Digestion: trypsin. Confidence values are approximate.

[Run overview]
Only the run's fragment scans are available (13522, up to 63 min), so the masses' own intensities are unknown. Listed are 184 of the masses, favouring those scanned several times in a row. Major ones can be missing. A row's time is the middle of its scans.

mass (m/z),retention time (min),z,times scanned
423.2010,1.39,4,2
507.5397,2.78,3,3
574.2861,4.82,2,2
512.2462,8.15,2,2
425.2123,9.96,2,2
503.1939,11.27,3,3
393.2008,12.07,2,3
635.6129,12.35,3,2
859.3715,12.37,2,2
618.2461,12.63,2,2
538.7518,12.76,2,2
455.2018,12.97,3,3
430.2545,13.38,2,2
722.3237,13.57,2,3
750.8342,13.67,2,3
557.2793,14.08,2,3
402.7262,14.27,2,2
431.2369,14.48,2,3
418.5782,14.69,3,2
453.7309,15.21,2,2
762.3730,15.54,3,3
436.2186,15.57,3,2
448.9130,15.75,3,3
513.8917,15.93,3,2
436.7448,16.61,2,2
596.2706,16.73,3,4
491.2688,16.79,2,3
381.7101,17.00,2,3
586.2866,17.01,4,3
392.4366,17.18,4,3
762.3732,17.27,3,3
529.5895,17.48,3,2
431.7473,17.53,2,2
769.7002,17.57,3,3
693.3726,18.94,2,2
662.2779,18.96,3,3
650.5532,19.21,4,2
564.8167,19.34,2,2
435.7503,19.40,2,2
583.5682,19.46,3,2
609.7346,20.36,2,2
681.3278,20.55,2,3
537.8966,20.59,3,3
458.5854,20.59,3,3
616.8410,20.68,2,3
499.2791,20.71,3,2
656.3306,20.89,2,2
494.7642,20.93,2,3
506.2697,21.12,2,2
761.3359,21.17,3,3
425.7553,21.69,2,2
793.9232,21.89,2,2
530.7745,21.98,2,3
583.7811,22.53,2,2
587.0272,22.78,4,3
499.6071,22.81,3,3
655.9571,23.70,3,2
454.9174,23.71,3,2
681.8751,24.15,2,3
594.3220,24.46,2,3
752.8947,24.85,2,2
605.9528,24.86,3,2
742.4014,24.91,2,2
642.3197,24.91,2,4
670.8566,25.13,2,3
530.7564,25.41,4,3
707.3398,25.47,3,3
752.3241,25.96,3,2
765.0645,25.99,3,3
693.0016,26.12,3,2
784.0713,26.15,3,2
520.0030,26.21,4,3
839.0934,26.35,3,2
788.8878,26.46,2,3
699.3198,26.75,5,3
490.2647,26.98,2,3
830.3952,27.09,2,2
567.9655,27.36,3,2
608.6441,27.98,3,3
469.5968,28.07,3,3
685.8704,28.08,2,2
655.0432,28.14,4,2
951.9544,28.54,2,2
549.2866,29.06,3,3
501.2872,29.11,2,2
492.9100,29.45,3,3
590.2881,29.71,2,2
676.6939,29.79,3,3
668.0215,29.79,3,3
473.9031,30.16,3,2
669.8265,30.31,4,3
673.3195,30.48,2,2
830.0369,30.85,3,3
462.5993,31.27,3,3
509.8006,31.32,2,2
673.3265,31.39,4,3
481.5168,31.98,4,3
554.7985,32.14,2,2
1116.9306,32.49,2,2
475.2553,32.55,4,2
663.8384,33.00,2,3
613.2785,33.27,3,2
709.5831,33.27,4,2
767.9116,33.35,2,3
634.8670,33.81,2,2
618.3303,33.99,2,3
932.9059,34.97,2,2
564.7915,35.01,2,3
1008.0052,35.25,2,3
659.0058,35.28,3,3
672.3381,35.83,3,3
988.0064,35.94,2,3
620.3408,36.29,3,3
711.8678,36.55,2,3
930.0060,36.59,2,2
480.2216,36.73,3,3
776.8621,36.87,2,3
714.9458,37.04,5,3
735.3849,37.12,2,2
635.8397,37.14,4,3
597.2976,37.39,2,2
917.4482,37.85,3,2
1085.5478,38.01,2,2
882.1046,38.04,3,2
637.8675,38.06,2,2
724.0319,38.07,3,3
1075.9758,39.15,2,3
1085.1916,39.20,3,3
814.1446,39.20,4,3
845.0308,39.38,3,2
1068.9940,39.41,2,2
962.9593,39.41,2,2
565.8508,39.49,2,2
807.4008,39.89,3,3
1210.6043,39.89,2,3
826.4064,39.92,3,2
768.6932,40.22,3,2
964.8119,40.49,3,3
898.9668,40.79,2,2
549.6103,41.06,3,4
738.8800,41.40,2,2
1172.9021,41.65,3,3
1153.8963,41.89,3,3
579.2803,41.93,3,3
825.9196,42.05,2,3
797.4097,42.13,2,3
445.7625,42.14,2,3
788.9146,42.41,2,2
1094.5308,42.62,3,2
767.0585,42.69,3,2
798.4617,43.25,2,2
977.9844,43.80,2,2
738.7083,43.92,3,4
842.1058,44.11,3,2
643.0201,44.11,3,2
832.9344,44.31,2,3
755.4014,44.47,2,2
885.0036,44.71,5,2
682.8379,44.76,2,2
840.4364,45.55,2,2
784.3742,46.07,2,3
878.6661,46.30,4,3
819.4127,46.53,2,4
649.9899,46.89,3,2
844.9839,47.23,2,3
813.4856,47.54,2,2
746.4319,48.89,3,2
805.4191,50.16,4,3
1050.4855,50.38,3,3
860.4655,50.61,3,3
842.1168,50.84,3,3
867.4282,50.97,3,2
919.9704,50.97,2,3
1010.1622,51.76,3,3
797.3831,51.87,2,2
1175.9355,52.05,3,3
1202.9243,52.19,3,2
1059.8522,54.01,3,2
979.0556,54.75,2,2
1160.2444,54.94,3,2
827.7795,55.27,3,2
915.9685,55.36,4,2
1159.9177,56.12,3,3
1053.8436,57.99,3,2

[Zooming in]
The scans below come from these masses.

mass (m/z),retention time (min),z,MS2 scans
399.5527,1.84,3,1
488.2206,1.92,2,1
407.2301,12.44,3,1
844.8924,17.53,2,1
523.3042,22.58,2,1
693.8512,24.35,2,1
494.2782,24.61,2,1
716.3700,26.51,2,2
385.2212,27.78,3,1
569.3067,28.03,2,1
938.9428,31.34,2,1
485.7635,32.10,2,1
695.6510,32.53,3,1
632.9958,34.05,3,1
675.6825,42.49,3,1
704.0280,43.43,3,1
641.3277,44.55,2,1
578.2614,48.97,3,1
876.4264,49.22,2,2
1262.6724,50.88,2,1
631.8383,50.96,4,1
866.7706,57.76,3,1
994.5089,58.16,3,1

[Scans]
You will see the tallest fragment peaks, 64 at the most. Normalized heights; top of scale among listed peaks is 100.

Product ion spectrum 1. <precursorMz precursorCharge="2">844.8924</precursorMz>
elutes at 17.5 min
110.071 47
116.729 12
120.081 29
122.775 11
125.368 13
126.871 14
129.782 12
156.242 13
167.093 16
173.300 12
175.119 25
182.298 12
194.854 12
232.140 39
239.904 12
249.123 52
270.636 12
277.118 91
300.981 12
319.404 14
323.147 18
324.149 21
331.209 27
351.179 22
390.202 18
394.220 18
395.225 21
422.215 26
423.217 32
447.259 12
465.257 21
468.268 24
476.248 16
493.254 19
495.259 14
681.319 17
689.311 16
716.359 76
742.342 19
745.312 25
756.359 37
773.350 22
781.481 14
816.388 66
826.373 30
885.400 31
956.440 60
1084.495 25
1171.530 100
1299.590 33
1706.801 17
Sequence: FEIQSQAEC[Carbamidomethyl]QHVGR, almost certain, 99%
Assigned peaks:
110.071 47 imm H
116.729 12 ?
120.081 29 imm F
122.775 11 ?
125.368 13 ?
126.871 14 ?
129.782 12 ?
156.242 13 ?
167.093 16 ?
173.300 12 ?
175.119 25 y1
182.298 12 ?
194.854 12 ?
232.140 39 y2
239.904 12 ?
249.123 52 a2
270.636 12 ?
277.118 91 b2
300.981 12 ?
319.404 14 ?
323.147 18 ?
324.149 21 ?
331.209 27 y3
351.179 22 ?
390.202 18 b3
394.220 18 ?
395.225 21 ?
422.215 26 internal QHVG
423.217 32 ?
447.259 12 ?
465.257 21 ?
468.268 24 y4
476.248 16 ?
493.254 19 ?
495.259 14 ?
681.319 17 ?
689.311 16 ?
716.359 76 ?
742.342 19 ?
745.312 25 ?
756.359 37 y6
773.350 22 ?
781.481 14 ?
816.388 66 ?
826.373 30 ?
885.400 31 y7
956.440 60 y8
1084.495 25 y9
1171.530 100 y10
1299.590 33 y11
1706.801 17 ?

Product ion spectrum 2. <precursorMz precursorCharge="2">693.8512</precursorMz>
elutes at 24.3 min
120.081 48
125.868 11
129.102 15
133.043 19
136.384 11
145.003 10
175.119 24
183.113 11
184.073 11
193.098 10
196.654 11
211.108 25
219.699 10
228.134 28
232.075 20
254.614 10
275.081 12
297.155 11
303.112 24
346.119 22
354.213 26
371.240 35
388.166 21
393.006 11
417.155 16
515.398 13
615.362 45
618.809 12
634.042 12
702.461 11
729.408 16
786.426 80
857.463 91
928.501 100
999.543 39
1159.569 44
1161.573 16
Sequence: INC[Carbamidomethyl]AAAGNPFPVR, almost certain, 99%
Assigned peaks:
120.081 48 imm F
125.868 11 ?
129.102 15 ?
133.043 19 imm C(cam)
136.384 11 ?
145.003 10 ?
175.119 24 y1
183.113 11 ?
184.073 11 ?
193.098 10 ?
196.654 11 ?
211.108 25 b2-NH3
219.699 10 ?
228.134 28 b2
232.075 20 internal C[Carbamidomethyl]A
254.614 10 ?
275.081 12 internal NC[Carbamidomethyl]
297.155 11 ?
303.112 24 internal C[Carbamidomethyl]AA
346.119 22 internal NC[Carbamidomethyl]A
354.213 26 y3-NH3
371.240 35 y3
388.166 21 b3
393.006 11 ?
417.155 16 internal NC[Carbamidomethyl]AA
515.398 13 ?
615.362 45 y5
618.809 12 ?
634.042 12 ?
702.461 11 ?
729.408 16 y6
786.426 80 y7
857.463 91 y8
928.501 100 y9
999.543 39 y10
1159.569 44 y11
1161.573 16 ?

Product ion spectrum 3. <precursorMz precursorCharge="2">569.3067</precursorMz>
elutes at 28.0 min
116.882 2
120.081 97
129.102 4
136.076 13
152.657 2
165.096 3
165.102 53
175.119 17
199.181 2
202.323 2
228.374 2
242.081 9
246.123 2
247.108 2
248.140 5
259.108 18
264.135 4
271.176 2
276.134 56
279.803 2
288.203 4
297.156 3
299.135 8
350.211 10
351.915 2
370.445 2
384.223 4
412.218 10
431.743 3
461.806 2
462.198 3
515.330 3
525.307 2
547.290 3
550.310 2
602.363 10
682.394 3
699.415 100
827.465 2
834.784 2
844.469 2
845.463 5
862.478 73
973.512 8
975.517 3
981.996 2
Sequence: FQYPSNIIR, almost certain, 99%
Assigned peaks:
116.882 2 ?
120.081 97 imm F
129.102 4 ?
136.076 13 imm Y
152.657 2 ?
165.096 3 ?
165.102 53 ?
175.119 17 y1
199.181 2 ?
202.323 2 ?
228.374 2 ?
242.081 9 ?
246.123 2 ?
247.108 2 ?
248.140 5 a2
259.108 18 b2-NH3
264.135 4 ?
271.176 2 y2-NH3
276.134 56 b2
279.803 2 ?
288.203 4 y2
297.156 3 ?
299.135 8 internal PSN
350.211 10 y6^2
351.915 2 ?
370.445 2 ?
384.223 4 ?
412.218 10 internal PSNI
431.743 3 y7^2
461.806 2 ?
462.198 3 internal YPSN
515.330 3 y4
525.307 2 internal PSNII
547.290 3 ?
550.310 2 ?
602.363 10 y5
682.394 3 y6-NH3
699.415 100 y6
827.465 2 ?
834.784 2 ?
844.469 2 y7-H2O
845.463 5 ?
862.478 73 y7
973.512 8 y8-NH3
975.517 3 ?
981.996 2 ?

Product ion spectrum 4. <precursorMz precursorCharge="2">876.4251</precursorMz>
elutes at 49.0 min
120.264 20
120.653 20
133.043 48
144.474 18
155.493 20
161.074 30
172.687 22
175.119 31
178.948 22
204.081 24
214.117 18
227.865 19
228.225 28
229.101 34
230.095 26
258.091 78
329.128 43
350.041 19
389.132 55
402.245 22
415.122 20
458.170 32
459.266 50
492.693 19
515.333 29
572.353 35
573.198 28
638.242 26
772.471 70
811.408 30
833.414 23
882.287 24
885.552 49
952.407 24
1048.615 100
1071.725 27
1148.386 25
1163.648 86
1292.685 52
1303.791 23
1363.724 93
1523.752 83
Sequence: no peptide assigned

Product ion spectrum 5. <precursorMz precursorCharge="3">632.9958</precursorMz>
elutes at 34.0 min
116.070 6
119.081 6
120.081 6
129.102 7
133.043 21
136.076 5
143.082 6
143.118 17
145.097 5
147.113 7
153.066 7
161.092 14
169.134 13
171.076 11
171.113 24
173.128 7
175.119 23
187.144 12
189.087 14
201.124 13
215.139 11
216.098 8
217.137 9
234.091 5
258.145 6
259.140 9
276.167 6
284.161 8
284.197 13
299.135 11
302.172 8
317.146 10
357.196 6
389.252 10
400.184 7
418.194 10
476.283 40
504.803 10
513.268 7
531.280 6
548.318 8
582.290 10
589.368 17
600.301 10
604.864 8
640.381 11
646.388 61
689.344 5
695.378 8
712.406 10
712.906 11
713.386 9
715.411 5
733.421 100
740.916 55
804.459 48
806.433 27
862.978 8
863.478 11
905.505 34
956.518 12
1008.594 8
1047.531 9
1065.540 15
Sequence: TSQTLSLTC[Carbamidomethyl]TASGLSLTR, almost certain, 99%
Assigned peaks:
116.070 6 ?
119.081 6 ?
120.081 6 ?
129.102 7 ?
133.043 21 imm C(cam)
136.076 5 ?
143.082 6 ?
143.118 17 internal GL-CO
145.097 5 ?
147.113 7 ?
153.066 7 ?
161.092 14 a2
169.134 13 ?
171.076 11 b2-H2O
171.113 24 internal GL
173.128 7 internal LS-CO
175.119 23 y1
187.144 12 internal TL-CO
189.087 14 b2
201.124 13 internal LS
215.139 11 internal TL
216.098 8 internal SQ
217.137 9 ?
234.091 5 ?
258.145 6 internal SGL
259.140 9 y2-NH3
276.167 6 y2
284.161 8 internal TLS-H2O
284.197 13 ?
299.135 11 b3-H2O
302.172 8 internal TLS
317.146 10 b3
357.196 6 ?
389.252 10 y3
400.184 7 b4-H2O
418.194 10 b4
476.283 40 y4
504.803 10 ?
513.268 7 b5-H2O
531.280 6 b5
548.318 8 ?
582.290 10 ?
589.368 17 y5
600.301 10 b6-H2O
604.864 8 ?
640.381 11 ?
646.388 61 y6
689.344 5 ?
695.378 8 ?
712.406 10 ?
712.906 11 ?
713.386 9 b7-H2O
715.411 5 y7-H2O
733.421 100 y7
740.916 55 ?
804.459 48 y8
806.433 27 ?
862.978 8 ?
863.478 11 ?
905.505 34 y9
956.518 12 ?
1008.594 8 ?
1047.531 9 y10-H2O
1065.540 15 y10

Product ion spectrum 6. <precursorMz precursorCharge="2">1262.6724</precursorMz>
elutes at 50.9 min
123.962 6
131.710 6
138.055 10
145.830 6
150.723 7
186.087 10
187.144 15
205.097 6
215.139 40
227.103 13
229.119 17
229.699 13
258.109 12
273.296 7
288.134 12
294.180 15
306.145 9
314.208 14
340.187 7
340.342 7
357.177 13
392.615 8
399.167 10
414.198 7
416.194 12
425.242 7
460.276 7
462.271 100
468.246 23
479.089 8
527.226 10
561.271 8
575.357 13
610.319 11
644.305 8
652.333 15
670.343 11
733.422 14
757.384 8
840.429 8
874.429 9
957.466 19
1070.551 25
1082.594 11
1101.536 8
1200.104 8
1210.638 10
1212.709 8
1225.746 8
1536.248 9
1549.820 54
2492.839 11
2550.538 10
Sequence: TLVEQGFTVPEIQTTFGTIPAFK, highly likely, 90%
Assigned peaks:
123.962 6 ?
131.710 6 ?
138.055 10 ?
145.830 6 ?
150.723 7 ?
186.087 10 internal QG
187.144 15 a2
205.097 6 internal GF
215.139 40 b2
227.103 13 internal PE
229.119 17 internal VE
229.699 13 ?
258.109 12 internal EQ
273.296 7 ?
288.134 12 internal GFT-H2O
294.180 15 y2
306.145 9 internal GFT
314.208 14 b3
340.187 7 internal PEI
340.342 7 ?
357.177 13 internal VEQ
392.615 8 ?
399.167 10 ?
414.198 7 internal VEQG
416.194 12 ?
425.242 7 b4-H2O
460.276 7 ?
462.271 100 y4
468.246 23 internal PEIQ
479.089 8 ?
527.226 10 ?
561.271 8 ?
575.357 13 y5
610.319 11 b6-H2O
644.305 8 ?
652.333 15 ?
670.343 11 internal PEIQTT
733.422 14 y7
757.384 8 b7-H2O
840.429 8 ?
874.429 9 ?
957.466 19 ?
1070.551 25 ?
1082.594 11 y10
1101.536 8 ?
1200.104 8 ?
1210.638 10 y11
1212.709 8 ?
1225.746 8 ?
1536.248 9 ?
1549.820 54 y14
2492.839 11 ?
2550.538 10 ?

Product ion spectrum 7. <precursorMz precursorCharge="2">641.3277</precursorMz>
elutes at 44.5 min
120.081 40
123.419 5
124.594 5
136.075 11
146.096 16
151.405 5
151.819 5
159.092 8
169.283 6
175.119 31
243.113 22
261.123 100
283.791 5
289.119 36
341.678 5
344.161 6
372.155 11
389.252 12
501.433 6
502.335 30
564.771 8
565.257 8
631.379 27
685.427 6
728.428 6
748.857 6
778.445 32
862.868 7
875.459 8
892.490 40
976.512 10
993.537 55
Sequence: no reliable match

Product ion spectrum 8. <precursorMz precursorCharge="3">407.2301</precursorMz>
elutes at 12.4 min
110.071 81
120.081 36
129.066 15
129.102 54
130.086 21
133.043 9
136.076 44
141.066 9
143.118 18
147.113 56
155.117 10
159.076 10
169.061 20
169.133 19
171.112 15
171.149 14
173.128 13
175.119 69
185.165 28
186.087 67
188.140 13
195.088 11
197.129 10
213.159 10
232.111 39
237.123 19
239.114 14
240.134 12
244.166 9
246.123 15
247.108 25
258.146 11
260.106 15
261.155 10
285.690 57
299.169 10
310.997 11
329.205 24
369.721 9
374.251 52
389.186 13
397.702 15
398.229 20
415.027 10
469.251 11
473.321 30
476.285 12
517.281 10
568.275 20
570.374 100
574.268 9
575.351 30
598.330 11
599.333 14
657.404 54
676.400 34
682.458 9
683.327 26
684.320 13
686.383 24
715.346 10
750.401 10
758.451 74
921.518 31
Sequence: LGQYTSPVAKR, almost certain, 99%
Assigned peaks:
110.071 81 ?
120.081 36 ?
129.066 15 ?
129.102 54 ?
130.086 21 ?
133.043 9 ?
136.076 44 imm Y
141.066 9 ?
143.118 18 a2
147.113 56 ?
155.117 10 ?
159.076 10 ?
169.061 20 ?
169.133 19 ?
171.112 15 b2
171.149 14 ?
173.128 13 ?
175.119 69 y1
185.165 28 ?
186.087 67 ?
188.140 13 ?
195.088 11 ?
197.129 10 ?
213.159 10 ?
232.111 39 ?
237.123 19 ?
239.114 14 ?
240.134 12 ?
244.166 9 ?
246.123 15 ?
247.108 25 ?
258.146 11 ?
260.106 15 ?
261.155 10 ?
285.690 57 y5^2
299.169 10 b3
310.997 11 ?
329.205 24 y6^2
369.721 9 ?
374.251 52 y3
389.186 13 ?
397.702 15 ?
398.229 20 ?
415.027 10 ?
469.251 11 ?
473.321 30 y4
476.285 12 ?
517.281 10 ?
568.275 20 ?
570.374 100 y5
574.268 9 ?
575.351 30 ?
598.330 11 ?
599.333 14 ?
657.404 54 y6
676.400 34 ?
682.458 9 ?
683.327 26 ?
684.320 13 ?
686.383 24 ?
715.346 10 ?
750.401 10 ?
758.451 74 y7
921.518 31 y8

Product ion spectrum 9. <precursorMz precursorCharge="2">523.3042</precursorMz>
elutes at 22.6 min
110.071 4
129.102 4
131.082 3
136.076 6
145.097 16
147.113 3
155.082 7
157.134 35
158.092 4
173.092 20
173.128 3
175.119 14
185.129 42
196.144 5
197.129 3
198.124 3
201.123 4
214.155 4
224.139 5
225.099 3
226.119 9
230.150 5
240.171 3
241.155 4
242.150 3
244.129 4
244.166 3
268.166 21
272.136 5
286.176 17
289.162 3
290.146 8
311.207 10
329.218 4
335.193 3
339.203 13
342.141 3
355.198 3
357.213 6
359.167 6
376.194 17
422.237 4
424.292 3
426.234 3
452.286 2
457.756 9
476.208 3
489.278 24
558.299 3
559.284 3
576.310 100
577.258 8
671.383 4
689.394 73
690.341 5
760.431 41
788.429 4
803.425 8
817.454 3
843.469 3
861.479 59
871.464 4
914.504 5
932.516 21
Sequence: LATALSLSNR, almost certain, 99%
Assigned peaks:
110.071 4 ?
129.102 4 ?
131.082 3 ?
136.076 6 ?
145.097 16 internal AT-CO
147.113 3 ?
155.082 7 internal AT-H2O
157.134 35 a2
158.092 4 y1-NH3
173.092 20 internal AT
173.128 3 internal LS-CO
175.119 14 y1
185.129 42 b2
196.144 5 ?
197.129 3 ?
198.124 3 ?
201.123 4 internal LS
214.155 4 ?
224.139 5 ?
225.099 3 ?
226.119 9 internal ATA-H2O
230.150 5 ?
240.171 3 ?
241.155 4 ?
242.150 3 ?
244.129 4 internal ATA
244.166 3 ?
268.166 21 b3-H2O
272.136 5 y2-NH3
286.176 17 b3
289.162 3 y2
290.146 8 ?
311.207 10 ?
329.218 4 a4
335.193 3 ?
339.203 13 b4-H2O
342.141 3 ?
355.198 3 ?
357.213 6 b4
359.167 6 y3-NH3
376.194 17 y3
422.237 4 y8-H2O^2
424.292 3 ?
426.234 3 ?
452.286 2 b5-H2O
457.756 9 y9-H2O^2
476.208 3 ?
489.278 24 y4
558.299 3 y5-H2O
559.284 3 y5-NH3
576.310 100 y5
577.258 8 ?
671.383 4 y6-H2O
689.394 73 y6
690.341 5 ?
760.431 41 y7
788.429 4 ?
803.425 8 ?
817.454 3 ?
843.469 3 y8-H2O
861.479 59 y8
871.464 4 ?
914.504 5 y9-H2O
932.516 21 y9

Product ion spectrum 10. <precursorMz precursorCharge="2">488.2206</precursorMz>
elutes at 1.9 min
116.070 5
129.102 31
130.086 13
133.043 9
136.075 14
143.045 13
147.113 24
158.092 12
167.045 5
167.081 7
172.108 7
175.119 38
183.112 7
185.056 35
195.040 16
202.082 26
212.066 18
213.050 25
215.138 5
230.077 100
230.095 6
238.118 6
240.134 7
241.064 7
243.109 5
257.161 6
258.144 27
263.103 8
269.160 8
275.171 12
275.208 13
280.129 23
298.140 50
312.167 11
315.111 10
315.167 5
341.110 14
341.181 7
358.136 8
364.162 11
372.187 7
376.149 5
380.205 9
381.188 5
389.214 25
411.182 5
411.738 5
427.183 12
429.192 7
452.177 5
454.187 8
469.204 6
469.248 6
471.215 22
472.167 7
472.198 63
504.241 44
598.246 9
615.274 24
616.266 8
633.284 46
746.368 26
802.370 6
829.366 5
Sequence: DNLEDNQK, almost certain, 99%
Assigned peaks:
116.070 5 ?
129.102 31 y1-H2O
130.086 13 y1-NH3
133.043 9 ?
136.075 14 ?
143.045 13 ?
147.113 24 y1
158.092 12 ?
167.045 5 ?
167.081 7 ?
172.108 7 ?
175.119 38 ?
183.112 7 ?
185.056 35 ?
195.040 16 ?
202.082 26 a2
212.066 18 b2-H2O
213.050 25 b2-NH3
215.138 5 ?
230.077 100 b2
230.095 6 ?
238.118 6 ?
240.134 7 ?
241.064 7 ?
243.109 5 internal NQ
257.161 6 y2-H2O
258.144 27 y2-NH3
263.103 8 ?
269.160 8 ?
275.171 12 y2
275.208 13 ?
280.129 23 ?
298.140 50 ?
312.167 11 ?
315.111 10 ?
315.167 5 a3
341.110 14 ?
341.181 7 ?
358.136 8 internal DNQ
364.162 11 ?
372.187 7 y3-NH3
376.149 5 ?
380.205 9 ?
381.188 5 ?
389.214 25 y3
411.182 5 ?
411.738 5 ?
427.183 12 ?
429.192 7 ?
452.177 5 ?
454.187 8 ?
469.204 6 ?
469.248 6 ?
471.215 22 ?
472.167 7 ?
472.198 63 ?
504.241 44 y4
598.246 9 ?
615.274 24 y5-H2O
616.266 8 ?
633.284 46 y5
746.368 26 y6
802.370 6 ?
829.366 5 ?

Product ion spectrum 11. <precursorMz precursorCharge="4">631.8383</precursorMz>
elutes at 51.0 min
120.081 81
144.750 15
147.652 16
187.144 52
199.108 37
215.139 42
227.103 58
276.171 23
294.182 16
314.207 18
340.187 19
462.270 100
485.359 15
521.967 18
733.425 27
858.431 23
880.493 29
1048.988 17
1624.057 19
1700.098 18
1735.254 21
The same neutral mass as scan 6, in a different charge state and at about the same time. Shared peaks include that scan's b2, b3, y2, y4 and y7.
Sequence: TLVEQGFTVPEIQTTFGTIPAFK, highly likely, 90%
Assigned peaks:
120.081 81 imm F
144.750 15 ?
147.652 16 ?
187.144 52 a2
199.108 37 internal PE-CO
215.139 42 b2
227.103 58 internal PE
276.171 23 y2-H2O
294.182 16 y2
314.207 18 b3
340.187 19 internal PEI
462.270 100 y4
485.359 15 ?
521.967 18 ?
733.425 27 y7
858.431 23 b8-H2O
880.493 29 y8
1048.988 17 ?
1624.057 19 ?
1700.098 18 ?
1735.254 21 ?

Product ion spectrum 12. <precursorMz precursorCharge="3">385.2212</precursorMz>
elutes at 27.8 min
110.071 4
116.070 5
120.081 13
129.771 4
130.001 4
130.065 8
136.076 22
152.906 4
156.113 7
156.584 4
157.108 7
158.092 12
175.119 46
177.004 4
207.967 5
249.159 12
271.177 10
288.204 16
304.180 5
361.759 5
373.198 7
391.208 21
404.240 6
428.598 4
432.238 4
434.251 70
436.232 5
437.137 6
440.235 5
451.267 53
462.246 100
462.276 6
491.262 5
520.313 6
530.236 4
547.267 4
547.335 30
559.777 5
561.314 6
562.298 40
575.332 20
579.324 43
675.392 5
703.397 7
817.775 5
Sequence: RFSALQYLR, almost certain, 99%
Assigned peaks:
110.071 4 ?
116.070 5 ?
120.081 13 imm F
129.771 4 ?
130.001 4 ?
130.065 8 ?
136.076 22 imm Y
152.906 4 ?
156.113 7 ?
156.584 4 ?
157.108 7 y1-H2O
158.092 12 y1-NH3
175.119 46 y1
177.004 4 ?
207.967 5 ?
249.159 12 ?
271.177 10 y2-NH3
288.204 16 y2
304.180 5 b2
361.759 5 ?
373.198 7 b3-H2O
391.208 21 b3
404.240 6 ?
428.598 4 ?
432.238 4 ?
434.251 70 a4
436.232 5 ?
437.137 6 ?
440.235 5 ?
451.267 53 y3
462.246 100 b4
462.276 6 ?
491.262 5 ?
520.313 6 ?
530.236 4 ?
547.267 4 ?
547.335 30 a5
559.777 5 ?
561.314 6 y4-H2O
562.298 40 y4-NH3
575.332 20 b5
579.324 43 y4
675.392 5 y5-NH3
703.397 7 b6
817.775 5 ?

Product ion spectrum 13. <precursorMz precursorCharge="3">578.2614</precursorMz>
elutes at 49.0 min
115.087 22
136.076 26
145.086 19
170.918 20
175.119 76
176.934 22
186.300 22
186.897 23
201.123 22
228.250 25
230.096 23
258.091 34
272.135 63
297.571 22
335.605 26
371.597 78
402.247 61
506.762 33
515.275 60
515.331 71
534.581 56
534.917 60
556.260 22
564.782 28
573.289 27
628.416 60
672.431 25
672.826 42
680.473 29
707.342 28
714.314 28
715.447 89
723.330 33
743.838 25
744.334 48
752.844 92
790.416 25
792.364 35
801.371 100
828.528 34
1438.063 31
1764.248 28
Sequence: MPC[Carbamidomethyl]AEDYLSLILNR + a calcium ion in place of two protons (+37.947 Da) (site open), highly likely, 90%
Assigned peaks:
115.087 22 ?
136.076 26 imm Y
145.086 19 y2^2
170.918 20 ?
175.119 76 y1
176.934 22 ?
186.300 22 ?
186.897 23 ?
201.123 22 internal LS
228.250 25 ?
230.096 23 internal PC[Carbamidomethyl]-CO
258.091 34 internal PC[Carbamidomethyl]
272.135 63 y2-NH3
297.571 22 ?
335.605 26 ?
371.597 78 ?
402.247 61 y3
506.762 33 ?
515.275 60 ?
515.331 71 y4
534.581 56 y13^3
534.917 60 y13^3 isotope
556.260 22 ?
564.782 28 ?
573.289 27 ?
628.416 60 y5
672.431 25 ?
672.826 42 y11^2
680.473 29 ?
707.342 28 ?
714.314 28 ?
715.447 89 y6
723.330 33 ?
743.838 25 y12-H2O^2
744.334 48 y12-NH3^2
752.844 92 y12^2
790.416 25 ?
792.364 35 y13-H2O^2
801.371 100 y13^2
828.528 34 y7
1438.063 31 ?
1764.248 28 ?

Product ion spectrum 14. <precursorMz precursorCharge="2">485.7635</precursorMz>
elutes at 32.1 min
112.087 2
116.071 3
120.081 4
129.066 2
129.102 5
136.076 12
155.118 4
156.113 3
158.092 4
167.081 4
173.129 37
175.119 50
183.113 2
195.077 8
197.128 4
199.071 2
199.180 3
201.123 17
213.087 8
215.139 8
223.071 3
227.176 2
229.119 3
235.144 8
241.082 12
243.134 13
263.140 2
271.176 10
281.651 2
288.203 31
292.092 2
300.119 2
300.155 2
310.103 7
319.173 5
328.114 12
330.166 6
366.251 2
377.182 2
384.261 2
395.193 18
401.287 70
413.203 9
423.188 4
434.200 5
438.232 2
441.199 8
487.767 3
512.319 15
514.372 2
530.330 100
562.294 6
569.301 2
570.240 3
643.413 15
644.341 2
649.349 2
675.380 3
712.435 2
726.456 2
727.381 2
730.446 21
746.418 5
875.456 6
Sequence: [Gln->pyro-Glu]-QESLELIR, almost certain, 99%
Assigned peaks:
112.087 2 imm R-NH3
116.071 3 ?
120.081 4 ?
129.066 2 ?
129.102 5 ?
136.076 12 ?
155.118 4 ?
156.113 3 ?
158.092 4 y1-NH3
167.081 4 ?
173.129 37 internal SL-CO
175.119 50 y1
183.113 2 internal SL-H2O
195.077 8 ?
197.128 4 ?
199.071 2 ?
199.180 3 internal LI-CO
201.123 17 internal SL
213.087 8 a2
215.139 8 internal LE-CO
223.071 3 b2-H2O
227.176 2 internal LI
229.119 3 ?
235.144 8 ?
241.082 12 b2
243.134 13 internal LE
263.140 2 ?
271.176 10 y2-NH3
281.651 2 ?
288.203 31 y2
292.092 2 ?
300.119 2 a3
300.155 2 ?
310.103 7 b3-H2O
319.173 5 ?
328.114 12 b3
330.166 6 internal ESL
366.251 2 ?
377.182 2 ?
384.261 2 y3-NH3
395.193 18 ?
401.287 70 y3
413.203 9 a4
423.188 4 b4-H2O
434.200 5 ?
438.232 2 ?
441.199 8 b4
487.767 3 ?
512.319 15 y4-H2O
514.372 2 ?
530.330 100 y4
562.294 6 ?
569.301 2 ?
570.240 3 b5
643.413 15 y5
644.341 2 ?
649.349 2 ?
675.380 3 ?
712.435 2 y6-H2O
726.456 2 ?
727.381 2 ?
730.446 21 y6
746.418 5 ?
875.456 6 ?

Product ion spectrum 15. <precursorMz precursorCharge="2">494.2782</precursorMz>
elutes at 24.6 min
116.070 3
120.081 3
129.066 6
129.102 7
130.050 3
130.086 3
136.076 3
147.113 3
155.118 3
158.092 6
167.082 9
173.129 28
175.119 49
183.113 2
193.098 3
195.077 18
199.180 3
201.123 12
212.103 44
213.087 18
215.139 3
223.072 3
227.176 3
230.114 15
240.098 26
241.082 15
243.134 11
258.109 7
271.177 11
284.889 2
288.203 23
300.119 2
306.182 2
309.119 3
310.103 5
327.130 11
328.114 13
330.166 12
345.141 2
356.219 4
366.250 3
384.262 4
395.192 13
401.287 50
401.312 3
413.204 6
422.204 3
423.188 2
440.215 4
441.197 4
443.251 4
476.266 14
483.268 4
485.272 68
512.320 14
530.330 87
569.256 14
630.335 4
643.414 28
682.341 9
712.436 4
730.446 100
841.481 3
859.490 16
Against scan 14, the neutral mass is about 17.03 Da heavier. Recurring here: that scan's y1, y2, y3, y4, y5 and y6. Shifted by that mass: that scan's b2 to 258.109, b3 to 345.141.
Sequence: QESLELIR, almost certain, 99%
Assigned peaks:
116.070 3 ?
120.081 3 ?
129.066 6 ?
129.102 7 ?
130.050 3 ?
130.086 3 ?
136.076 3 ?
147.113 3 ?
155.118 3 ?
158.092 6 y1-NH3
167.082 9 ?
173.129 28 internal SL-CO
175.119 49 y1
183.113 2 internal SL-H2O
193.098 3 ?
195.077 18 ?
199.180 3 internal LI-CO
201.123 12 internal SL
212.103 44 ?
213.087 18 ?
215.139 3 internal LE-CO
223.072 3 ?
227.176 3 internal LI
230.114 15 a2
240.098 26 b2-H2O
241.082 15 b2-NH3
243.134 11 internal LE
258.109 7 b2
271.177 11 y2-NH3
284.889 2 ?
288.203 23 y2
300.119 2 ?
306.182 2 ?
309.119 3 ?
310.103 5 ?
327.130 11 b3-H2O
328.114 13 b3-NH3
330.166 12 internal ESL
345.141 2 b3
356.219 4 internal LEL
366.250 3 ?
384.262 4 y3-NH3
395.192 13 ?
401.287 50 y3
401.312 3 ?
413.204 6 ?
422.204 3 ?
423.188 2 ?
440.215 4 b4-H2O
441.197 4 b4-NH3
443.251 4 internal SLEL
476.266 14 ?
483.268 4 ?
485.272 68 precursor-H2O^2
512.320 14 y4-H2O
530.330 87 y4
569.256 14 b5-H2O
630.335 4 ?
643.414 28 y5
682.341 9 b6-H2O
712.436 4 y6-H2O
730.446 100 y6
841.481 3 y7-H2O
859.490 16 y7

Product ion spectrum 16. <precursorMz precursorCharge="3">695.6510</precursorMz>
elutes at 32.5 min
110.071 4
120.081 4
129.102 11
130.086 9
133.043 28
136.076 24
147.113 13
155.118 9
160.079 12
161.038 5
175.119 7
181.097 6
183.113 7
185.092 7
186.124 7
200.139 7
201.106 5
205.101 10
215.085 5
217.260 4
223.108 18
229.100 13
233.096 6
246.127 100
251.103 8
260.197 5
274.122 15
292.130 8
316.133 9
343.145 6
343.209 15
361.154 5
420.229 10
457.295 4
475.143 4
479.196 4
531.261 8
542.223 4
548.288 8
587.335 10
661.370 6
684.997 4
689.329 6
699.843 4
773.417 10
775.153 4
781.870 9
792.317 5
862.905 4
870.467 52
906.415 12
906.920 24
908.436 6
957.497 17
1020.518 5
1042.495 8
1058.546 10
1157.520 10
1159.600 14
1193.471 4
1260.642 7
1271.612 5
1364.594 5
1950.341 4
Sequence: C[Carbamidomethyl]LSYYQLDGSNTIQC[Carbamidomethyl]IK with a sodium ion in place of a proton (+21.982 Da) (unlocalised), highly likely, 90%
Assigned peaks:
110.071 4 ?
120.081 4 ?
129.102 11 y1-H2O
130.086 9 y1-NH3
133.043 28 a1
136.076 24 imm Y
147.113 13 y1
155.118 9 ?
160.079 12 ?
161.038 5 ?
175.119 7 ?
181.097 6 ?
183.113 7 ?
185.092 7 ?
186.124 7 ?
200.139 7 ?
201.106 5 ?
205.101 10 ?
215.085 5 ?
217.260 4 ?
223.108 18 internal SY-CO
229.100 13 ?
233.096 6 ?
246.127 100 a2
251.103 8 internal SY
260.197 5 y2
274.122 15 b2
292.130 8 internal YQ
316.133 9 ?
343.145 6 b3-H2O
343.209 15 ?
361.154 5 b3
420.229 10 y3
457.295 4 ?
475.143 4 ?
479.196 4 ?
531.261 8 y4-NH3
542.223 4 internal SYYQ
548.288 8 y4
587.335 10 ?
661.370 6 y5
684.997 4 ?
689.329 6 ?
699.843 4 y12^2
773.417 10 ?
775.153 4 ?
781.870 9 ?
792.317 5 ?
862.905 4 y14^2
870.467 52 ?
906.415 12 y15^2
906.920 24 y15^2 isotope
908.436 6 ?
957.497 17 ?
1020.518 5 y9
1042.495 8 ?
1058.546 10 ?
1157.520 10 y10
1159.600 14 ?
1193.471 4 ?
1260.642 7 ?
1271.612 5 ?
1364.594 5 ?
1950.341 4 ?

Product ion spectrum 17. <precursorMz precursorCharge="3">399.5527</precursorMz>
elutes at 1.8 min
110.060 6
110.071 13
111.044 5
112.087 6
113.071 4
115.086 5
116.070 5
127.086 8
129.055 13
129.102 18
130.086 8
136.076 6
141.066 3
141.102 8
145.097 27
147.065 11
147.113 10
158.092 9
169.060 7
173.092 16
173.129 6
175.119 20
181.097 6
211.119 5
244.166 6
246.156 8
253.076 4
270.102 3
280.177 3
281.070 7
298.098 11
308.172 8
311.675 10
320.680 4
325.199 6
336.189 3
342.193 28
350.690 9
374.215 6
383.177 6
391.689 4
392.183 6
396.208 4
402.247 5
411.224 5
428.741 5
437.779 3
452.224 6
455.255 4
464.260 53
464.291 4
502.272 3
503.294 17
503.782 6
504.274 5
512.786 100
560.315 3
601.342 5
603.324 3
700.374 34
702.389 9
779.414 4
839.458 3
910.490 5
Sequence: ATPARPGATQAR, almost certain, 99%
Assigned peaks:
110.060 6 ?
110.071 13 ?
111.044 5 ?
112.087 6 imm R-NH3
113.071 4 ?
115.086 5 ?
116.070 5 ?
127.086 8 ?
129.055 13 ?
129.102 18 ?
130.086 8 ?
136.076 6 ?
141.066 3 ?
141.102 8 ?
145.097 27 a2
147.065 11 ?
147.113 10 ?
158.092 9 y1-NH3
169.060 7 ?
173.092 16 b2
173.129 6 ?
175.119 20 y1
181.097 6 ?
211.119 5 ?
244.166 6 ?
246.156 8 y2
253.076 4 ?
270.102 3 ?
280.177 3 ?
281.070 7 ?
298.098 11 ?
308.172 8 ?
311.675 10 ?
320.680 4 ?
325.199 6 internal PAR
336.189 3 ?
342.193 28 y10^3
350.690 9 y7^2
374.215 6 y3
383.177 6 ?
391.689 4 ?
392.183 6 ?
396.208 4 ?
402.247 5 ?
411.224 5 ?
428.741 5 y8^2
437.779 3 ?
452.224 6 ?
455.255 4 y9-H2O^2
464.260 53 y9^2
464.291 4 ?
502.272 3 ?
503.294 17 ?
503.782 6 y10-H2O^2
504.274 5 y10-NH3^2
512.786 100 y10^2
560.315 3 ?
601.342 5 ?
603.324 3 y6
700.374 34 y7
702.389 9 ?
779.414 4 ?
839.458 3 ?
910.490 5 y9-NH3

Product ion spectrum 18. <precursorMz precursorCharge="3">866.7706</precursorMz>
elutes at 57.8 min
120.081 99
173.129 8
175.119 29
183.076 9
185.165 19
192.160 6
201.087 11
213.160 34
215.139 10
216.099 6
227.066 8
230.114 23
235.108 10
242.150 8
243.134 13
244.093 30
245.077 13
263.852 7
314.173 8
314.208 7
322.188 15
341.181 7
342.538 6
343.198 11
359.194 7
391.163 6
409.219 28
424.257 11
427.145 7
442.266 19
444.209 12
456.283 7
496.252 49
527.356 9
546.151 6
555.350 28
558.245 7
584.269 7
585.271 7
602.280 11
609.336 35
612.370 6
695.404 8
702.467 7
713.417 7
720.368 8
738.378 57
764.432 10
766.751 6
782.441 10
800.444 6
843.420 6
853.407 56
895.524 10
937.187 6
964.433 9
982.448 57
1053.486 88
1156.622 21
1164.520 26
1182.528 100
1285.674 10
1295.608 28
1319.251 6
Sequence: VLTQIGTSIQDFIEAEDELSSFR, almost certain, 99%
Assigned peaks:
120.081 99 imm F
173.129 8 ?
175.119 29 y1
183.076 9 internal EA-H2O
185.165 19 a2
192.160 6 ?
201.087 11 internal EA
213.160 34 b2
215.139 10 internal LT
216.099 6 internal QD-CO
227.066 8 internal ED-H2O
230.114 23 internal TQ
235.108 10 internal SF
242.150 8 internal QI
243.134 13 internal IE
244.093 30 internal QD
245.077 13 internal ED
263.852 7 ?
314.173 8 internal IEA
314.208 7 b3
322.188 15 y2
341.181 7 ?
342.538 6 ?
343.198 11 internal LTQ
359.194 7 internal IGTS
391.163 6 internal QDF
409.219 28 y3
424.257 11 b4-H2O
427.145 7 ?
442.266 19 b4
444.209 12 internal SIQD
456.283 7 internal LTQI
496.252 49 y4
527.356 9 a5
546.151 6 ?
555.350 28 b5
558.245 7 ?
584.269 7 ?
585.271 7 ?
602.280 11 ?
609.336 35 y5
612.370 6 b6
695.404 8 b7-H2O
702.467 7 ?
713.417 7 b7
720.368 8 y6-H2O
738.378 57 y6
764.432 10 ?
766.751 6 ?
782.441 10 b8-H2O
800.444 6 b8
843.420 6 ?
853.407 56 y7
895.524 10 b9-H2O
937.187 6 ?
964.433 9 y8-H2O
982.448 57 y8
1053.486 88 y9
1156.622 21 b11
1164.520 26 y10-H2O
1182.528 100 y10
1285.674 10 b12-H2O
1295.608 28 y11
1319.251 6 ?

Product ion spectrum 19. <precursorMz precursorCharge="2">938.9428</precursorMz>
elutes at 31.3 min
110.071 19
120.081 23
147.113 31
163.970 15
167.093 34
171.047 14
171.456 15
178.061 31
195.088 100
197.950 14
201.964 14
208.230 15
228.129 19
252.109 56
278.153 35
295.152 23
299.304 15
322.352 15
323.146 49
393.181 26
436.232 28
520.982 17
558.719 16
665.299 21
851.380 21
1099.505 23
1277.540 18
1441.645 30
Sequence: GHGAINDLTFTEEVDMK, almost certain, 99%
Assigned peaks:
110.071 19 imm H
120.081 23 imm F
147.113 31 y1
163.970 15 ?
167.093 34 a2
171.047 14 ?
171.456 15 ?
178.061 31 ?
195.088 100 b2
197.950 14 ?
201.964 14 ?
208.230 15 ?
228.129 19 ?
252.109 56 b3
278.153 35 y2
295.152 23 a4
299.304 15 ?
322.352 15 ?
323.146 49 b4
393.181 26 y3
436.232 28 b5
520.982 17 ?
558.719 16 ?
665.299 21 b7
851.380 21 y7
1099.505 23 y9
1277.540 18 ?
1441.645 30 y12

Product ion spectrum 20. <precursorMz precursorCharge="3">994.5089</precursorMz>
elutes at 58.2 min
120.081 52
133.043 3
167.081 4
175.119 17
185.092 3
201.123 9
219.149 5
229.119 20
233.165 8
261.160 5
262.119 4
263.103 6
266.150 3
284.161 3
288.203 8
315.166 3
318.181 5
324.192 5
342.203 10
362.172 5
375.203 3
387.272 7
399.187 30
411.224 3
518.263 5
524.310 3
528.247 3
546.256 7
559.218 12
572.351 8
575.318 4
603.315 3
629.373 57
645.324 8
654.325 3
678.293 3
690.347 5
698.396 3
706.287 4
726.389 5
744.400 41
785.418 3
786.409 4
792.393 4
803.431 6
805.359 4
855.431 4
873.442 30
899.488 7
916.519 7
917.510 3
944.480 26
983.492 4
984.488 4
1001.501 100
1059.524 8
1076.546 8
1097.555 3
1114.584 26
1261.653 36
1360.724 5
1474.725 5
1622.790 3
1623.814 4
Sequence: EVIFNSLLC[Carbamidomethyl]PSVDFVFLGAEDGGQVLR, almost certain, 99%
Assigned peaks:
120.081 52 imm F
133.043 3 imm C(cam)
167.081 4 internal PS-H2O
175.119 17 y1
185.092 3 internal PS
201.123 9 a2
219.149 5 ?
229.119 20 b2
233.165 8 internal IF-CO
261.160 5 internal IF
262.119 4 internal FN
263.103 6 internal DF
266.150 3 internal PSV-H2O
284.161 3 internal PSV
288.203 8 y2
315.166 3 internal NSL
318.181 5 internal FLG
324.192 5 b3-H2O
342.203 10 b3
362.172 5 internal VDF
375.203 3 internal IFN
387.272 7 y3
399.187 30 internal PSVD
411.224 3 ?
518.263 5 ?
524.310 3 ?
528.247 3 ?
546.256 7 internal PSVDF
559.218 12 ?
572.351 8 y5
575.318 4 a5
603.315 3 b5
629.373 57 y6
645.324 8 internal PSVDFV
654.325 3 ?
678.293 3 ?
690.347 5 b6
698.396 3 ?
706.287 4 ?
726.389 5 y7-H2O
744.400 41 y7
785.418 3 b7-H2O
786.409 4 b7-NH3
792.393 4 ?
803.431 6 b7
805.359 4 ?
855.431 4 y8-H2O
873.442 30 y8
899.488 7 b8-NH3
916.519 7 b8
917.510 3 ?
944.480 26 y9
983.492 4 y10-H2O
984.488 4 y10-H2O isotope
1001.501 100 y10
1059.524 8 b9-NH3
1076.546 8 b9
1097.555 3 y11-NH3
1114.584 26 y11
1261.653 36 y12
1360.724 5 y13
1474.725 5 b13
1622.790 3 ?
1623.814 4 ?

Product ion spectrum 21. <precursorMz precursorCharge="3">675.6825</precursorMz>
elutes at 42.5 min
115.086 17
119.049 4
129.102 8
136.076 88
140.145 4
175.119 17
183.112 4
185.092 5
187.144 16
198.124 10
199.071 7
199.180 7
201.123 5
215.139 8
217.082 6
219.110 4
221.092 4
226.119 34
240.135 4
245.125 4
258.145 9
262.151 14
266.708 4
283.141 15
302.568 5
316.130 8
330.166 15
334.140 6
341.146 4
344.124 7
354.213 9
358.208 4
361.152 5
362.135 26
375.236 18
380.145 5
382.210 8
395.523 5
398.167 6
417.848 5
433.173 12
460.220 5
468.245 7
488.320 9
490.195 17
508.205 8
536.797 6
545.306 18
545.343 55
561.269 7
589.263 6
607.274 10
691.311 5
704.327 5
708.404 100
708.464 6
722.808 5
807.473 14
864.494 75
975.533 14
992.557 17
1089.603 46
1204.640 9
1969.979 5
Sequence: ESYAGVTLDPQGVYGIISR, almost certain, 99%
Assigned peaks:
115.086 17 ?
119.049 4 ?
129.102 8 ?
136.076 88 imm Y
140.145 4 ?
175.119 17 y1
183.112 4 internal VT-H2O
185.092 5 ?
187.144 16 internal TL-CO
198.124 10 internal PQ-CO
199.071 7 b2-H2O
199.180 7 ?
201.123 5 internal VT
215.139 8 internal TL
217.082 6 b2
219.110 4 ?
221.092 4 internal YG
226.119 34 internal PQ
240.135 4 internal GVT-H2O
245.125 4 y2-NH3
258.145 9 internal GVT
262.151 14 y2
266.708 4 ?
283.141 15 internal PQG
302.568 5 ?
316.130 8 ?
330.166 15 internal TLD
334.140 6 ?
341.146 4 internal DPQ
344.124 7 ?
354.213 9 ?
358.208 4 y3-NH3
361.152 5 ?
362.135 26 b3-H2O
375.236 18 y3
380.145 5 b3
382.210 8 internal PQGV
395.523 5 ?
398.167 6 internal DPQG
417.848 5 ?
433.173 12 b4-H2O
460.220 5 ?
468.245 7 ?
488.320 9 y4
490.195 17 b5-H2O
508.205 8 b5
536.797 6 y10-NH3^2
545.306 18 y10^2
545.343 55 y5
561.269 7 ?
589.263 6 b6-H2O
607.274 10 b6
691.311 5 ?
704.327 5 ?
708.404 100 y6
708.464 6 ?
722.808 5 ?
807.473 14 y7
864.494 75 y8
975.533 14 y9-NH3
992.557 17 y9
1089.603 46 y10
1204.640 9 y11
1969.979 5 ?

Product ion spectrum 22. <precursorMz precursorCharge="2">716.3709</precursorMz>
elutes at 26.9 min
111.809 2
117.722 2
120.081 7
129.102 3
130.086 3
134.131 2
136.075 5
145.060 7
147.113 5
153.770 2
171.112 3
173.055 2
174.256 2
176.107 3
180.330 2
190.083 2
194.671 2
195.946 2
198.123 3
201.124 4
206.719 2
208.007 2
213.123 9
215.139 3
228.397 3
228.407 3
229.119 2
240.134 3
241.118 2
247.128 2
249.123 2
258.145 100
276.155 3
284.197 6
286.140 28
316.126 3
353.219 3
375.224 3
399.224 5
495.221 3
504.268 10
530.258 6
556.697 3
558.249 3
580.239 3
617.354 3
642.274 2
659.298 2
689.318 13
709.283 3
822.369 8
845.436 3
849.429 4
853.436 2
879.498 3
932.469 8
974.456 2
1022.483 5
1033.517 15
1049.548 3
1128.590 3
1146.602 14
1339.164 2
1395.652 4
Sequence: [Carbamidomethyl]-DILTSNNIEVEK, more likely than not, 70% / D[Carbamidomethyl]ILTSNNIEVEK, less likely, 20%
Too few site-determining ions to place the modification firmly.
Assigned peaks under the best match:
111.809 2 ?
117.722 2 ?
120.081 7 ?
129.102 3 y1-H2O
130.086 3 y1-NH3
134.131 2 ?
136.075 5 ?
145.060 7 a1
147.113 5 y1
153.770 2 ?
171.112 3 ?
173.055 2 b1
174.256 2 ?
176.107 3 ?
180.330 2 ?
190.083 2 ?
194.671 2 ?
195.946 2 ?
198.123 3 ?
201.124 4 internal EV-CO
206.719 2 ?
208.007 2 ?
213.123 9 ?
215.139 3 internal LT
228.397 3 ?
228.407 3 ?
229.119 2 internal EV
240.134 3 ?
241.118 2 ?
247.128 2 ?
249.123 2 ?
258.145 100 a2
276.155 3 y2
284.197 6 ?
286.140 28 b2
316.126 3 internal SNN
353.219 3 ?
375.224 3 y3
399.224 5 b3
495.221 3 ?
504.268 10 y4
530.258 6 ?
556.697 3 ?
558.249 3 ?
580.239 3 ?
617.354 3 y5
642.274 2 ?
659.298 2 ?
689.318 13 ?
709.283 3 ?
822.369 8 ?
845.436 3 y7
849.429 4 ?
853.436 2 ?
879.498 3 ?
932.469 8 y8
974.456 2 ?
1022.483 5 ?
1033.517 15 y9
1049.548 3 ?
1128.590 3 y10-H2O
1146.602 14 y10
1339.164 2 ?
1395.652 4 ?

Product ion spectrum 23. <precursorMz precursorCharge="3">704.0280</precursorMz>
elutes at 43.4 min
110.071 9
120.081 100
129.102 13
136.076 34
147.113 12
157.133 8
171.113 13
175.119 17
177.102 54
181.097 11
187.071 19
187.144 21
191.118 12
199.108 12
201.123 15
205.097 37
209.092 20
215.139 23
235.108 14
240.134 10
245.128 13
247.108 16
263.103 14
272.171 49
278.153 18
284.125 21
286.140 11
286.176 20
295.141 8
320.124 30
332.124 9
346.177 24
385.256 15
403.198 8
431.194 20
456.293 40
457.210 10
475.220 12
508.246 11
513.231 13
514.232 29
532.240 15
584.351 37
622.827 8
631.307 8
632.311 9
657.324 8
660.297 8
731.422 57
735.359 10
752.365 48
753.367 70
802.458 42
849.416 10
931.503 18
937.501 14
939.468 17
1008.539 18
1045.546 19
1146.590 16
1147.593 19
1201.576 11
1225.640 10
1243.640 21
Sequence: EGVYTVFAPTNEAFQALPR, almost certain, 99%
Assigned peaks:
110.071 9 ?
120.081 100 imm F
129.102 13 ?
136.076 34 imm Y
147.113 12 ?
157.133 8 ?
171.113 13 internal PT-CO
175.119 17 y1
177.102 54 ?
181.097 11 internal PT-H2O
187.071 19 b2
187.144 21 ?
191.118 12 ?
199.108 12 internal PT
201.123 15 internal TV
205.097 37 ?
209.092 20 ?
215.139 23 ?
235.108 14 ?
240.134 10 ?
245.128 13 ?
247.108 16 ?
263.103 14 ?
272.171 49 y2
278.153 18 ?
284.125 21 ?
286.140 11 b3
286.176 20 ?
295.141 8 ?
320.124 30 ?
332.124 9 ?
346.177 24 ?
385.256 15 y3
403.198 8 ?
431.194 20 b4-H2O
456.293 40 y4
457.210 10 ?
475.220 12 ?
508.246 11 ?
513.231 13 internal PTNEA
514.232 29 ?
532.240 15 b5-H2O
584.351 37 y5
622.827 8 ?
631.307 8 b6-H2O
632.311 9 ?
657.324 8 ?
660.297 8 internal PTNEAF
731.422 57 y6
735.359 10 ?
752.365 48 ?
753.367 70 ?
802.458 42 y7
849.416 10 b8-H2O
931.503 18 y8
937.501 14 ?
939.468 17 ?
1008.539 18 ?
1045.546 19 y9
1146.590 16 y10
1147.593 19 y10 isotope
1201.576 11 ?
1225.640 10 y11-H2O
1243.640 21 y11

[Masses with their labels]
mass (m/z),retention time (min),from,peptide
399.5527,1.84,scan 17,ATPARPGATQAR
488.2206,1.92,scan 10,DNLEDNQK
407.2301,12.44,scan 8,LGQYTSPVAKR
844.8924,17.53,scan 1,FEIQSQAEC[Carbamidomethyl]QHVGR
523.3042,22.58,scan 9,LATALSLSNR
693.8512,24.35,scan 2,INC[Carbamidomethyl]AAAGNPFPVR
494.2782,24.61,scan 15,QESLELIR
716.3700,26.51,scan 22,[Carbamidomethyl]-DILTSNNIEVEK (site uncertain)
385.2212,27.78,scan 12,RFSALQYLR
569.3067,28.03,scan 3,FQYPSNIIR
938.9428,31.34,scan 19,GHGAINDLTFTEEVDMK
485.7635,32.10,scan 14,[Gln->pyro-Glu]-QESLELIR
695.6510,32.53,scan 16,"C[Carbamidomethyl]LSYYQLDGSNTIQC[Carbamidomethyl]IK and a sodium ion in place of a proton (+21.982 Da), position not fixed by the fragments"
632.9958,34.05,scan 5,TSQTLSLTC[Carbamidomethyl]TASGLSLTR
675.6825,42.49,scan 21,ESYAGVTLDPQGVYGIISR
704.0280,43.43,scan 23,EGVYTVFAPTNEAFQALPR
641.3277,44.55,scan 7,not assigned
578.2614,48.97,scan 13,"MPC[Carbamidomethyl]AEDYLSLILNR plus a calcium ion in place of two protons (+37.947 Da), site not determined"
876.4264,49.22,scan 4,not assigned
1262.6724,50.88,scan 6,TLVEQGFTVPEIQTTFGTIPAFK
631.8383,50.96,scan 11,TLVEQGFTVPEIQTTFGTIPAFK
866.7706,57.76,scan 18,VLTQIGTSIQDFIEAEDELSSFR
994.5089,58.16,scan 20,EVIFNSLLC[Carbamidomethyl]PSVDFVFLGAEDGGQVLR